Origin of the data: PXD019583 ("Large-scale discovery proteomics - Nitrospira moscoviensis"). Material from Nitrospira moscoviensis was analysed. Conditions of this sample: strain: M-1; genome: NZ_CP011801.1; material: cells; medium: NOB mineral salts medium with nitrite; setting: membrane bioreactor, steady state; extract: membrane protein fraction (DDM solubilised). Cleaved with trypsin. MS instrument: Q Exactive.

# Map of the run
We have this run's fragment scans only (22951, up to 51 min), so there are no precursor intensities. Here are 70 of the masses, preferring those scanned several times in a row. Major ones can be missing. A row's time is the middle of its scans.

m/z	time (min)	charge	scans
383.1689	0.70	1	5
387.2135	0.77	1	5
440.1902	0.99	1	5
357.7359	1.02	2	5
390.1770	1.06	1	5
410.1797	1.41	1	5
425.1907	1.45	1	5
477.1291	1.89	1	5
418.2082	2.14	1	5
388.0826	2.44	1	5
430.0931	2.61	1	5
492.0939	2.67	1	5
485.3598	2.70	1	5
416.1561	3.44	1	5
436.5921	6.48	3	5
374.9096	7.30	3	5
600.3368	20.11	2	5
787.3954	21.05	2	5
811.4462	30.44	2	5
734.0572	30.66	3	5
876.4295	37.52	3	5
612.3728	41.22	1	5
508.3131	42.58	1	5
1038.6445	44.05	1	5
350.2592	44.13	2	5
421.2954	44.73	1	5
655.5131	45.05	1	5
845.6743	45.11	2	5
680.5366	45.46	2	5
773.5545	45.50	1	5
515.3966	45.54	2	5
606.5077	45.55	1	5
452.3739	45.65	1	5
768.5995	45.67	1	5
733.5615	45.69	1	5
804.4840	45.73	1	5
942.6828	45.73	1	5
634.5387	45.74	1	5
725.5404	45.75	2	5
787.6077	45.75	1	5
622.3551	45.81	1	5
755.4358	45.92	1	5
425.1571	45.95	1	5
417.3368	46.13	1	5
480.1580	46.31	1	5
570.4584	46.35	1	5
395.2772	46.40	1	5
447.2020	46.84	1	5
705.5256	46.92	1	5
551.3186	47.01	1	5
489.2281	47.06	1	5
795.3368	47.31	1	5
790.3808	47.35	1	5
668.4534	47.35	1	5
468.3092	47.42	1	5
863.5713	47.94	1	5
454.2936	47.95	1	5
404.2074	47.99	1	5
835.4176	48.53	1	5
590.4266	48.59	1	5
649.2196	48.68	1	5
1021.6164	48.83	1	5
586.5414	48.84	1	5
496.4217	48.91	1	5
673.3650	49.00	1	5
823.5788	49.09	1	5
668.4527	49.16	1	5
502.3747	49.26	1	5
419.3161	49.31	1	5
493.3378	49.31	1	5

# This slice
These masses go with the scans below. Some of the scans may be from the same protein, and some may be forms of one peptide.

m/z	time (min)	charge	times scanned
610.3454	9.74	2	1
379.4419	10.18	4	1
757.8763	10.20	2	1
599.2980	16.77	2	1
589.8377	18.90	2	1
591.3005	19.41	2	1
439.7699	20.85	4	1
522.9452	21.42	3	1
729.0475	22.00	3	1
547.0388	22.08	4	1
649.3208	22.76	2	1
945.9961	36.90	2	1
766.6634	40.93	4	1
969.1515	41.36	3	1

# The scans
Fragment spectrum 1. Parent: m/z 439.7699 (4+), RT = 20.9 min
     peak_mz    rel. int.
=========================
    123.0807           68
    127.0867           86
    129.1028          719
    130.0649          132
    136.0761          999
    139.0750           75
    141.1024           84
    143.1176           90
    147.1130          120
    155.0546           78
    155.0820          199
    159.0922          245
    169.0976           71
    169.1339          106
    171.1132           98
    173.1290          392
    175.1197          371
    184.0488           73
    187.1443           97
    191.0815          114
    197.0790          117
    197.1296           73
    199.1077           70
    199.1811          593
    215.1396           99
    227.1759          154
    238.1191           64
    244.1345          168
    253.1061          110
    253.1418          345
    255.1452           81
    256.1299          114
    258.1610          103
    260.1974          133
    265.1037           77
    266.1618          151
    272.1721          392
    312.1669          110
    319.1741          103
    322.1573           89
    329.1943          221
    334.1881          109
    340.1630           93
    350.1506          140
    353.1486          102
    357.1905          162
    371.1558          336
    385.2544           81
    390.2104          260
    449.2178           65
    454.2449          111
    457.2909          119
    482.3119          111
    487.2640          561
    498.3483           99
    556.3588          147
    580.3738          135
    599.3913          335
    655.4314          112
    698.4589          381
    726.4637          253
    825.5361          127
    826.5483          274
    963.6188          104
Top hit: LLPGTDPVHKVTIIPR - 99%
Source protein: ATP-dependent zinc metalloprotease FtsH (ftsH, A0A0K2GB75)
Fragment ions: 199.1811: a2 | 272.1721: y2 | 698.4589: y6 | 175.1197: y1 | 371.1558: int PGTD | 599.3913: y5 | 826.5483: y7 | 227.1759: b2 | 580.3738: y10++ | 256.1299: int PGT | 482.3119: y8++ | 334.1881: int PVH | 963.6188: y8 | 498.3483: y4 | 385.2544: y3 | 255.1452: y2-NH3 | 449.2178: int DPVH | 238.1191: int PGT-H2O
Likely interfering peptide: GKGNPEYWVAVVKPGR, 4+, precursor 439.99. Ions: 329.1943: y3 | 357.1905: b4 | 454.2449: b5 | 457.2909: y4 | 556.3588: y5 | 655.4314: y6 | 726.4637: y7 | 825.5361: y8

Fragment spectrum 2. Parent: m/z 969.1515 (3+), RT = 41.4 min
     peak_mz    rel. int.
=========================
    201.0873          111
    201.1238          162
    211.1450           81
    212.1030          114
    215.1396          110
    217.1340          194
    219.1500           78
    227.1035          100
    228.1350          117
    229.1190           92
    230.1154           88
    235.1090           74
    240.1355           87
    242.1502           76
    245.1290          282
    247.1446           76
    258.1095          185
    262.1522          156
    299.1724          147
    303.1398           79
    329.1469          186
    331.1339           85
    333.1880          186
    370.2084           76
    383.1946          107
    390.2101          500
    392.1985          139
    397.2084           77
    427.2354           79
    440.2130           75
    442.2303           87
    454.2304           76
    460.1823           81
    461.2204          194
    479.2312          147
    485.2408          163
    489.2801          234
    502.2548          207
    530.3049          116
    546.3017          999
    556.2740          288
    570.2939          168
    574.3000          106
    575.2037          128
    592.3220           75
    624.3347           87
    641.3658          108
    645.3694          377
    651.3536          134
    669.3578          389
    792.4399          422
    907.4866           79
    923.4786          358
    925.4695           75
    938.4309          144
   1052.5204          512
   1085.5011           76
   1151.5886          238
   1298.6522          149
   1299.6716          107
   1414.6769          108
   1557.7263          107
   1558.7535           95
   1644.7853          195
Top hit: AIAGEAGVPFFSISGSDFVEMFVGVGASR with an M+1 precursor - 99%
Source protein: ATP-dependent zinc metalloprotease FtsH (ftsH, A0A0K2GB75)
Fragment ions: 546.3017: y6 | 1052.5204: y10 | 390.2101: y4 | 792.4399: y8 | 669.3578: b8 | 645.3694: y7 | 923.4786: y9 | 245.1290: y2-NH3 | 1151.5886: y11 | 489.2801: y5 | 1644.7853: y16 | 333.1880: y3 | 329.1469: int AGEA | 258.1095: int AGE | 570.2939: b7 | 201.1238: int SI | 262.1522: y2 | 1298.6522: y12 | 479.2312: int PFFS | 392.1985: int PFF | 651.3536: b8-H2O | 228.1350: int AGV | 201.0873: int EA | 641.3658: a8 | 1557.7263: y15 | 229.1190: int VE | 442.2303: b5 | 219.1500: int FV-CO | 242.1502: int IAG | 247.1446: int FV | 235.1090: int FS

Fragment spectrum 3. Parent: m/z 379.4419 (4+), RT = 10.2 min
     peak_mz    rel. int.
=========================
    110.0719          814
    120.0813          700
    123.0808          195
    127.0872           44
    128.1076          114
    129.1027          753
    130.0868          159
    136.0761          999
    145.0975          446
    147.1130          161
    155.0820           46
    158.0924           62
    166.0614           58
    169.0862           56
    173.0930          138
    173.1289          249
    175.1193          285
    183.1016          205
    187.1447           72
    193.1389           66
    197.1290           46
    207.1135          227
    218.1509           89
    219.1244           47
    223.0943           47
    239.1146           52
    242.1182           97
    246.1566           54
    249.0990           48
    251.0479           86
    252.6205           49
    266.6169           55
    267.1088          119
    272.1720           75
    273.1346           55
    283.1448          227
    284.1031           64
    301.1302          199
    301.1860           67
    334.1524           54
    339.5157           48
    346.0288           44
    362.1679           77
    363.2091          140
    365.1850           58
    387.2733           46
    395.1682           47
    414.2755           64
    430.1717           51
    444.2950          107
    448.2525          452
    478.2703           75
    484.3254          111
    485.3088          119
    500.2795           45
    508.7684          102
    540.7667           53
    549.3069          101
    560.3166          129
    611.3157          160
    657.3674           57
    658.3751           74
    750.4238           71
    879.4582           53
Top hit: VTAYHEAGHALM[+15.9949]AK - 90%
Source protein: ATP-dependent zinc metalloprotease FtsH (ftsH, A0A0K2GB75)
Fragment ions: 136.0761: Imm-Y | 110.0719: Imm-H | 129.1027: y1-H2O | 173.1289: a2 | 147.1130: y1 | 130.0868: y1-NH3 | 485.3088: y5-CH4SO | 508.7684: y10-CH4SO++ | 549.3069: y5 | 218.1509: y2 | 478.2703: y4 | 750.4238: y8-CH4SO | 301.1860: y3-CH4SO | 365.1850: y3 | 540.7667: y10++ | 430.1717: int YHE | 395.1682: int HEAG

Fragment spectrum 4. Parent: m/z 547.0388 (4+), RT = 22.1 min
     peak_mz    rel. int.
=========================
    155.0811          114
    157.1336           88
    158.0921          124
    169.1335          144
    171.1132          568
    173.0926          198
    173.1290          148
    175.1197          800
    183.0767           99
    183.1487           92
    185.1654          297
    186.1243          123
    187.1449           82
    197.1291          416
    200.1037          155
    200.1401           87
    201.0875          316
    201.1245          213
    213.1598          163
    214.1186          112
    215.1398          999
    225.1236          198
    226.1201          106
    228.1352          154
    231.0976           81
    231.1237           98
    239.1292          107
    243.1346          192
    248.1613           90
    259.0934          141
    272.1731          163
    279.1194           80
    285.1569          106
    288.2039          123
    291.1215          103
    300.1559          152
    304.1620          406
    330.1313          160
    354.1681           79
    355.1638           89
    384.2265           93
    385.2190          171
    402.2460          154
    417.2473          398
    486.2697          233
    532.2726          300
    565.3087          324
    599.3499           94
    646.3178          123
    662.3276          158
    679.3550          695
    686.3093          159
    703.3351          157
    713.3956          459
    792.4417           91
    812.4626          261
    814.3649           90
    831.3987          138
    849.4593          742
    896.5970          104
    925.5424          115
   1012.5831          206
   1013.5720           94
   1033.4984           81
Top hit: VAEELVFKHVTTGAGNDLER - 99%
Source protein: ATP-dependent zinc metalloprotease FtsH (ftsH, A0A0K2GB75)
Fragment ions: 175.1197: y1 | 171.1132: b2 | 304.1620: y2 | 417.2473: y3 | 532.2726: y4 | 330.1313: int AEE | 686.3093: y6-NH3 | 703.3351: y6 | 300.1559: b3 | 831.3987: y8 | 158.0921: y1-NH3 | 646.3178: y5 | 814.3649: y8-NH3 | 1033.4984: y10
Likely interfering peptide: EIGLNYNIR, 2+, precursor 546.30. Ions: 243.1346: b2 | 288.2039: y2 | 402.2460: y3 | 565.3087: y4 | 679.3550: y5 | 792.4417: y6 | 849.4593: y7

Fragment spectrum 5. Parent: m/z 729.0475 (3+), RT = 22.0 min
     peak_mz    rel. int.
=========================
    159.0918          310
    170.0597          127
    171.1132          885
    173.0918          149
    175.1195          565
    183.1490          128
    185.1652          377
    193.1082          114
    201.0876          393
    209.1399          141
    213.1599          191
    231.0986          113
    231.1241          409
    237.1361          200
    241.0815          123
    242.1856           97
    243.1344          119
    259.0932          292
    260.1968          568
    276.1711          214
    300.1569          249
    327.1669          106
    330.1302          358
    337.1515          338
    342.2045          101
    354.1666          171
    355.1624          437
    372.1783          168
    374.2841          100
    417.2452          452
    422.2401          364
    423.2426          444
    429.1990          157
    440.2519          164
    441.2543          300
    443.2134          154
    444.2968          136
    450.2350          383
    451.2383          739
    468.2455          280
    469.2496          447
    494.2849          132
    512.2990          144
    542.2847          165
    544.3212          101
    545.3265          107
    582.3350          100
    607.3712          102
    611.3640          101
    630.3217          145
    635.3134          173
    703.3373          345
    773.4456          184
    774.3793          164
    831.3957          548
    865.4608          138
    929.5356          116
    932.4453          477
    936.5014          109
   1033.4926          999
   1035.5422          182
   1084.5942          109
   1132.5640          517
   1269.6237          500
Same neutral mass as scan 4, at another charge and at about the same time. The peaks in common include that scan's b2, b3, y1, y3, y6, y8 and y10.
Top hit: VAEELVFKHVTTGAGNDLER - 99%
Source protein: ATP-dependent zinc metalloprotease FtsH (ftsH, A0A0K2GB75)
Fragment ions: 1033.4926: y10 | 171.1132: b2 | 175.1195: y1 | 831.3957: y8 | 1132.5640: y11 | 1269.6237: y12 | 932.4453: y9 | 417.2452: y3 | 330.1302: int AEE | 703.3373: y6 | 300.1569: b3 | 635.3134: y12++ | 354.1666: int EEL-H2O | 372.1783: int EEL | 542.2847: b5 | 774.3793: y7 | 429.1990: b4 | 443.2134: int AEEL | 512.2990: int VFKH | 342.2045: int ELV

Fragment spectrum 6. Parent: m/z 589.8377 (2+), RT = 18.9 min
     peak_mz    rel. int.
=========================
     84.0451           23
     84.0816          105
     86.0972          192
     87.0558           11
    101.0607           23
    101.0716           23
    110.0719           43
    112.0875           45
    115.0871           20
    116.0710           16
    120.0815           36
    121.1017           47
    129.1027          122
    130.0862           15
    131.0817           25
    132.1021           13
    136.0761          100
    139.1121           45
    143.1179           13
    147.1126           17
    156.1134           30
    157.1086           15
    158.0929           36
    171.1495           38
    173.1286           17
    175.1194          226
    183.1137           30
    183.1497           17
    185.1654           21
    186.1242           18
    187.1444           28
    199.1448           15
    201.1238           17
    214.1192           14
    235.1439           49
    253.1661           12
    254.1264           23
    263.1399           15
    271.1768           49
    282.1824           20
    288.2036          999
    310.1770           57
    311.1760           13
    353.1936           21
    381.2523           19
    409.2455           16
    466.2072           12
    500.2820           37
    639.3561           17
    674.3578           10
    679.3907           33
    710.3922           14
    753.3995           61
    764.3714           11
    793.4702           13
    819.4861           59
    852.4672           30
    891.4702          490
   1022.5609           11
Top hit: [-17.0265]-QVVVNRPDLR - 99%
Source protein: ATP-dependent zinc metalloprotease FtsH (ftsH, A0A0K2GB75)
Fragment ions: 288.2036: y2 | 891.4702: b8 | 175.1194: y1 | 86.0972: Imm-L/I | 753.3995: y6-NH3 | 310.1770: b3 | 271.1768: y2-NH3 | 112.0875: Imm-R-NH3 | 171.1495: int VV-CO | 500.2820: y4 | 158.0929: y1-NH3 | 679.3907: b6 | 183.1137: a2 | 852.4672: y7-NH3 | 101.0716: Imm-Q | 84.0451: a1 | 282.1824: a3 | 381.2523: a4 | 186.1242: int VN-CO | 639.3561: y5-NH3 | 409.2455: b4 | 199.1448: int VV | 157.1086: y1-H2O | 214.1192: int VN | 87.0558: Imm-N

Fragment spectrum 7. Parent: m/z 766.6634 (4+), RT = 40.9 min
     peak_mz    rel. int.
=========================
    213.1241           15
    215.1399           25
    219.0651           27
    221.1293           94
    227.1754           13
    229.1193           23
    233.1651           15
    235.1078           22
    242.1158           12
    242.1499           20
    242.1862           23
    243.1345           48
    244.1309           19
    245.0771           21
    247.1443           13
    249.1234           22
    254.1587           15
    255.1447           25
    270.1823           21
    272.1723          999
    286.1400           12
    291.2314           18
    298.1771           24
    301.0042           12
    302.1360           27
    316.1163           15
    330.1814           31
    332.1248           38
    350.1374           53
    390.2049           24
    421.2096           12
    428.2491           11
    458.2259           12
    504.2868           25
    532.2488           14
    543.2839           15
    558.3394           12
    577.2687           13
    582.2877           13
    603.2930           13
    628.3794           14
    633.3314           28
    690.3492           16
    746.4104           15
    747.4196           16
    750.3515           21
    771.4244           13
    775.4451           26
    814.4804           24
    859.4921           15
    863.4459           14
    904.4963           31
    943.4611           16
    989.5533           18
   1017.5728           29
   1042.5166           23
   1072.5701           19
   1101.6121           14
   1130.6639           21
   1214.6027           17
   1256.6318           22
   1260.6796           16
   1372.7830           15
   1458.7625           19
Top hit: VTFSDVAGIDEAKEEVLEIIEFLKDPR with an M+1 precursor - 90%
Source protein: ATP-dependent zinc metalloprotease FtsH (ftsH, A0A0K2GB75)
Fragment ions: 272.1723: y2 | 221.1293: int TF-CO | 350.1374: int FSD | 243.1345: int LE | 332.1248: int FSD-H2O | 904.4963: y7 | 330.1814: b3-H2O | 1017.5728: y8 | 302.1360: int SDV | 775.4451: y6 | 215.1399: int LE-CO | 255.1447: y2-NH3 | 390.2049: int IEF | 242.1862: int LK | 229.1193: int ID | 235.1078: int FS | 249.1234: int TF | 245.0771: int DE | 1130.6639: y9 | 242.1499: int AGI | 244.1309: int KD | 1372.7830: y11 | 316.1163: int DEA | 532.2488: b5-H2O | 628.3794: y5 | 227.1754: int II | 458.2259: int EAKE | 286.1400: int DVA

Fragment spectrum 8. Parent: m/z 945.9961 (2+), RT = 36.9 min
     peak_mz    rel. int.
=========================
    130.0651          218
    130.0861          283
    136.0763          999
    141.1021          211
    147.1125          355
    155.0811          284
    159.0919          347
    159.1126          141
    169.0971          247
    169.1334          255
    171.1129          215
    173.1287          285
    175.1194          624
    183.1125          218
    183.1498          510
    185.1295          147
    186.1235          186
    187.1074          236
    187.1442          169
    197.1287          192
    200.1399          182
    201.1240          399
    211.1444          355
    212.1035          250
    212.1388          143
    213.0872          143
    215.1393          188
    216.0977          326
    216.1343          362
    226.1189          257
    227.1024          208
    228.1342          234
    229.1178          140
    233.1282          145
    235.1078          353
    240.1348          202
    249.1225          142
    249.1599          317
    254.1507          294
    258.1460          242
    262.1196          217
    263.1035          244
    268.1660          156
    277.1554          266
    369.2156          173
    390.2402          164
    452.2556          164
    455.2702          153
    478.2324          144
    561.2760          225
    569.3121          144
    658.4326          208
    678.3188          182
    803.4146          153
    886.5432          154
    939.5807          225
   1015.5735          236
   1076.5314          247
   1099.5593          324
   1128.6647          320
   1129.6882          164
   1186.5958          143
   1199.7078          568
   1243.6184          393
Top hit: DFSDQVALEIDLEIKR - 90%
Source protein: ATP-dependent zinc metalloprotease FtsH (ftsH, A0A0K2GB75)
Fragment ions: 175.1194: y1 | 1199.7078: y10 | 235.1078: a2 | 1128.6647: y9 | 263.1035: b2 | 1015.5735: y8 | 658.4326: y5 | 886.5432: y7

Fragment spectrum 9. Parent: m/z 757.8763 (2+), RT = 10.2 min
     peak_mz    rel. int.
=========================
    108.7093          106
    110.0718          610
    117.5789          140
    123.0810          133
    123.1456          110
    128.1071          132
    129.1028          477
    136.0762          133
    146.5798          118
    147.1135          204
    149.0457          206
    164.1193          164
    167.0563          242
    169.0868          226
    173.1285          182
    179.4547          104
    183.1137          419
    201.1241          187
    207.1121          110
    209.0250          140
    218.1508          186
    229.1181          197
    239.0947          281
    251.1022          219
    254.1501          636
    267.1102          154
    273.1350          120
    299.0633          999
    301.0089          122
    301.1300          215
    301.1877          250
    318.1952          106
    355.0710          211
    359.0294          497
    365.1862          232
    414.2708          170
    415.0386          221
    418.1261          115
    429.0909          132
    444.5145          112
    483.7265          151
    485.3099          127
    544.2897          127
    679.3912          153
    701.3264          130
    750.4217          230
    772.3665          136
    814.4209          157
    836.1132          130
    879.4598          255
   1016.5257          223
The same neutral mass as scan 3, at another charge and at about the same time. Shared peaks include that scan's y1, y2 and y3.
Top hit: VTAYHEAGHALM[+15.9949]AK - 99%
Source protein: ATP-dependent zinc metalloprotease FtsH (ftsH, A0A0K2GB75)
Fragment ions: 254.1501: b3-H2O | 110.0718: Imm-H | 129.1028: y1-H2O | 183.1137: b2-H2O | 301.1877: y3-CH4SO | 365.1862: y3 | 1016.5257: y10-CH4SO | 147.1135: y1 | 201.1241: b2 | 218.1508: y2 | 173.1285: a2 | 414.2708: y4-CH4SO | 814.4209: y8 | 679.3912: y7-CH4SO | 483.7265: b9++ | 772.3665: b7 | 136.0762: Imm-Y | 701.3264: b6 | 485.3099: y5-CH4SO

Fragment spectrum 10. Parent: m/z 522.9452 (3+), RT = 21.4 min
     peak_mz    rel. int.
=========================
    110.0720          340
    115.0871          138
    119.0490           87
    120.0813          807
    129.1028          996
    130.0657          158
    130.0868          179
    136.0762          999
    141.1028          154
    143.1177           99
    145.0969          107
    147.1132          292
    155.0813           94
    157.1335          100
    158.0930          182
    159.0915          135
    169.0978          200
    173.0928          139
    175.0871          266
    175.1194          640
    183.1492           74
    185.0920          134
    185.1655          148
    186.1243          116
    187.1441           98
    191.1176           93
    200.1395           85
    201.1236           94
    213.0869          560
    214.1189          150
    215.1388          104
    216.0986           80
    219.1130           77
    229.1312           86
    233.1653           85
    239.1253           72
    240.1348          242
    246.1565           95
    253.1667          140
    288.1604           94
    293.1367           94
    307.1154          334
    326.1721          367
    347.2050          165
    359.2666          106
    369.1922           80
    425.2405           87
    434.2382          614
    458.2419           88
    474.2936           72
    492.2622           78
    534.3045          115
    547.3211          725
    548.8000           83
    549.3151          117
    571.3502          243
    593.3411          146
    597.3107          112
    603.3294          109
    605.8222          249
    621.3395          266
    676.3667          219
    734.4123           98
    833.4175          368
Top hit: IRTYSPDYPDLVK - 99%
Source protein: ATP-dependent zinc metalloprotease FtsH (ftsH, A0A0K2GB75)
Fragment ions: 136.0762: Imm-Y | 129.1028: y1-H2O | 833.4175: b7 | 326.1721: int PDL | 147.1132: y1 | 621.3395: b5 | 571.3502: y5 | 130.0868: y1-NH3 | 593.3411: a5 | 253.1667: b2-NH3 | 186.1243: b3++ | 534.3045: b4 | 603.3294: b5-H2O | 359.2666: y3 | 734.4123: y6 | 425.2405: int PDLV | 474.2936: y4

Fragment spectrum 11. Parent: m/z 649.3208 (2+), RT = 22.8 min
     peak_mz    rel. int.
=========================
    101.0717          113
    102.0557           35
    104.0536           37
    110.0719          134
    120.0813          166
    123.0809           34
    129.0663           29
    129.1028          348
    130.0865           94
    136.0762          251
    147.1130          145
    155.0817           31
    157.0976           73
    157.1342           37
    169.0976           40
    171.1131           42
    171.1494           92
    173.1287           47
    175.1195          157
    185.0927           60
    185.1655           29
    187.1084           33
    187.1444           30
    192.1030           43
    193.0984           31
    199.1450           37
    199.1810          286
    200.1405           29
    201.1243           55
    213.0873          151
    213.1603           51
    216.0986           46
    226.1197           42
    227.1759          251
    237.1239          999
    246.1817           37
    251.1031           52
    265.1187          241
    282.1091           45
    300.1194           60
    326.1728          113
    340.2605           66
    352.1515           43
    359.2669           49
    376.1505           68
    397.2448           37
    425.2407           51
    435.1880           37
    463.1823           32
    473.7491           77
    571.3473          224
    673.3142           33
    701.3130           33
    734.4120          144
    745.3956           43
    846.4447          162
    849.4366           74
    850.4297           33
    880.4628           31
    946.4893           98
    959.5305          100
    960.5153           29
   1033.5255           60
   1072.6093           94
Against scan 10, this peptide measures about 269.19 Da lighter. Shared peaks include that scan's y1, y3, y5 and y6. Moved by the same mass: scan 10's b4 to 265.1187 (b2 here), b5 to 352.1515 (b3 here).
Top hit: TYSPDYPDLVK - 99%
Source protein: ATP-dependent zinc metalloprotease FtsH (ftsH, A0A0K2GB75)
Fragment ions: 237.1239: a2 | 129.1028: y1-H2O | 136.0762: Imm-Y | 265.1187: b2 | 571.3473: y5 | 213.0873: int PD | 147.1130: y1 | 734.4120: y6 | 326.1728: int PDL | 946.4893: y8 | 130.0865: y1-NH3 | 473.7491: y8++ | 849.4366: y7 | 157.0976: int SP-CO | 376.1505: int PDY | 300.1194: int SPD | 185.0927: int SP | 1033.5255: y9 | 251.1031: int YS | 213.1603: int LV | 425.2407: int PDLV | 359.2669: y3 | 282.1091: int SPD-H2O | 352.1515: b3 | 246.1817: y2 | 701.3130: int PDYPDL | 463.1823: int YSPD | 185.1655: int LV-CO

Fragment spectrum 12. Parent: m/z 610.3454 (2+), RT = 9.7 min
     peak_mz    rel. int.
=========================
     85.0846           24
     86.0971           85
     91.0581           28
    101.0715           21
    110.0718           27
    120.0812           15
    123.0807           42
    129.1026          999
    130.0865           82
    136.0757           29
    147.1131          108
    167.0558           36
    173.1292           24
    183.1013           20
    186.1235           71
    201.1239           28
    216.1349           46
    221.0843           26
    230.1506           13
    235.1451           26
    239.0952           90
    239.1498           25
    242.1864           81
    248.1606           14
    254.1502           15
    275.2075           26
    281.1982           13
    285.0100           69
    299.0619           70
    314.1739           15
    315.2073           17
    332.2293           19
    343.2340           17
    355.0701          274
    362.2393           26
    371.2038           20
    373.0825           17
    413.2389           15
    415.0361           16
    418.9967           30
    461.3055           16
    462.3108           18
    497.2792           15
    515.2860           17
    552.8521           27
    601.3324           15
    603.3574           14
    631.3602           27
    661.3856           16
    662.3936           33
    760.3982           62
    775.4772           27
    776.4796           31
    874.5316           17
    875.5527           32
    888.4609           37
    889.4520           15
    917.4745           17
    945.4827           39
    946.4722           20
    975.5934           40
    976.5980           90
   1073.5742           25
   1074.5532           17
Top hit: VRDLFEQGKK - 99%
Source protein: ATP-dependent zinc metalloprotease FtsH (ftsH, A0A0K2GB75)
Fragment ions: 129.1026: y1-H2O | 147.1131: y1 | 86.0971: Imm-L/I | 130.0865: y1-NH3 | 760.3982: b6 | 945.4827: b8 | 888.4609: b7 | 631.3602: b5 | 275.2075: y2 | 239.1498: b2-NH3 | 1073.5742: b9 | 101.0715: Imm-Q | 371.2038: b3 | 332.2293: y3 | 120.0812: Imm-F | 601.3324: precursor-H2O++ | 603.3574: a5

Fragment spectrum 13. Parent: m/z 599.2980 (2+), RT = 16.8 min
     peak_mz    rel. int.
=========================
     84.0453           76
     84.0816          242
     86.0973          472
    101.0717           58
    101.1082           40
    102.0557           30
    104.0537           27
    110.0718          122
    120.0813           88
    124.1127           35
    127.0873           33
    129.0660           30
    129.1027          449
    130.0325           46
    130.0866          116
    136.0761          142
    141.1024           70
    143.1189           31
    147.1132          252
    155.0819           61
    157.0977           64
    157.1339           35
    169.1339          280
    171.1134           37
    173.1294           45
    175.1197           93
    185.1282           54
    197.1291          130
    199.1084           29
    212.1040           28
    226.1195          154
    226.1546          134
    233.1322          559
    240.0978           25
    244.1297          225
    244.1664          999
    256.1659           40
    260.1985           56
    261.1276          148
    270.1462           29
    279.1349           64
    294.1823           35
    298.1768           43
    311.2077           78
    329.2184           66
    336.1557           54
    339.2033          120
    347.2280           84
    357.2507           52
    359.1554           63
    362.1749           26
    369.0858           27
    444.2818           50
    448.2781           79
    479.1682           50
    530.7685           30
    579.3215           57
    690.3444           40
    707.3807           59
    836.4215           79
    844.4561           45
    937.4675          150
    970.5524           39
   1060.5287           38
Top hit: M[+15.9949]LTEQMTSLK - 99%
Source protein: ATP-dependent zinc metalloprotease FtsH (ftsH, A0A0K2GB75)
Fragment ions: 233.1322: a2 | 86.0973: Imm-L/I | 129.1027: y1-H2O | 147.1132: y1 | 84.0816: Imm-K-NH3 | 937.4675: y8 | 261.1276: b2 | 197.1291: b2-CH4SO | 130.0866: y1-NH3 | 347.2280: y3 | 836.4215: y7 | 448.2781: y4 | 84.0453: Imm-E-H2O | 329.2184: y3-H2O | 359.1554: int TEQ | 707.3807: y6 | 101.0717: Imm-Q | 579.3215: y5 | 260.1985: y2 | 298.1768: b3-CH4SO | 101.1082: Imm-K | 690.3444: y6-NH3 | 102.0557: Imm-E | 104.0537: Imm-M | 362.1749: b3

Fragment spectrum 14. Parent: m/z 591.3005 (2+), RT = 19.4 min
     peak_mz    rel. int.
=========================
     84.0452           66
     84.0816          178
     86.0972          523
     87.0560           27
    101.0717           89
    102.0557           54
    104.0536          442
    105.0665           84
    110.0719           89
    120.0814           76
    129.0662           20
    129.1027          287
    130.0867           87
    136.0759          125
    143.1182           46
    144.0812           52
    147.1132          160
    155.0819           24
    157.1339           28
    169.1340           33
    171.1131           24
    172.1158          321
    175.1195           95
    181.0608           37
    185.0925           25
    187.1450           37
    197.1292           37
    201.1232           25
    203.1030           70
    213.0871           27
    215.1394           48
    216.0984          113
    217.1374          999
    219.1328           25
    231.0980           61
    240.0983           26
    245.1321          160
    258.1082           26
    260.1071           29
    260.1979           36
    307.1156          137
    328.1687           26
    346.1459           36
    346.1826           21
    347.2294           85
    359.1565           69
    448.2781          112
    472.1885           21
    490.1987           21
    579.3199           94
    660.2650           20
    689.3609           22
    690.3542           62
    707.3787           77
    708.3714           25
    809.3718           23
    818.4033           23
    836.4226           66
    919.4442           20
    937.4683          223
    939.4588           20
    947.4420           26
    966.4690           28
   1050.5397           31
Compared with scan 13, the neutral mass is about 15.99 Da lighter. Recurring here: scan 13's y1, y2, y3, y4, y5, y6, y7 and y8. Shifted by that mass: scan 13's b2 to 245.1321, b3 to 346.1826.
Top hit: MLTEQMTSLK - 99%
Source protein: ATP-dependent zinc metalloprotease FtsH (ftsH, A0A0K2GB75)
Fragment ions: 217.1374: a2 | 86.0972: Imm-L/I | 104.0536: Imm-M | 129.1027: y1-H2O | 937.4683: y8 | 84.0816: Imm-K-NH3 | 245.1321: b2 | 147.1132: y1 | 448.2781: y4 | 579.3199: y5 | 101.0717: Imm-Q | 130.0867: y1-NH3 | 347.2294: y3 | 707.3787: y6 | 203.1030: int TE-CO | 359.1565: int TEQ | 84.0452: Imm-E-H2O | 836.4226: y7 | 690.3542: y6-NH3 | 231.0980: int TE | 102.0557: Imm-E | 215.1394: int LT | 197.1292: int LT-H2O | 187.1450: int LT-CO | 260.1979: y2 | 260.1071: int QM | 213.0871: int TE-H2O | 258.1082: int EQ | 328.1687: b3-H2O | 240.0983: int EQ-H2O | 201.1232: int SL | 818.4033: y7-H2O | 689.3609: y6-H2O | 346.1826: b3 | 490.1987: int TEQM

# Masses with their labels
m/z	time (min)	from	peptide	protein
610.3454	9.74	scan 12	VRDLFEQGKK	ftsH
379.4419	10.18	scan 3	VTAYHEAGHALM[+15.9949]AK	ftsH
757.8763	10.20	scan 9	VTAYHEAGHALM[+15.9949]AK	ftsH
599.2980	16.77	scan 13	M[+15.9949]LTEQMTSLK	ftsH
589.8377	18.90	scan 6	[-17.0265]-QVVVNRPDLR	ftsH
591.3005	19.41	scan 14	MLTEQMTSLK	ftsH
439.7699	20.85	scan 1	LLPGTDPVHKVTIIPR	ftsH
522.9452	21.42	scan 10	IRTYSPDYPDLVK	ftsH
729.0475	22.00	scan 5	VAEELVFKHVTTGAGNDLER	ftsH
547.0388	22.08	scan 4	VAEELVFKHVTTGAGNDLER	ftsH
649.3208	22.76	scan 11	TYSPDYPDLVK	ftsH
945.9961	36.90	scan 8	DFSDQVALEIDLEIKR	ftsH
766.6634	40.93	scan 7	VTFSDVAGIDEAKEEVLEIIEFLKDPR with an M+1 precursor	ftsH
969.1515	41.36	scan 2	AIAGEAGVPFFSISGSDFVEMFVGVGASR with an M+1 precursor	ftsH

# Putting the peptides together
- Scans 1, 2, 3, 4, 5, 6, 7, 8, 9, 10, 11, 12, 13 and 14: 11 peptides of ATP-dependent zinc metalloprotease FtsH (ftsH, A0A0K2GB75). These scans cover residues 70-82, 151-177, 206-244, 318-327, 412-441, 476-495, 536-551 and 563-572 of its 603 residues.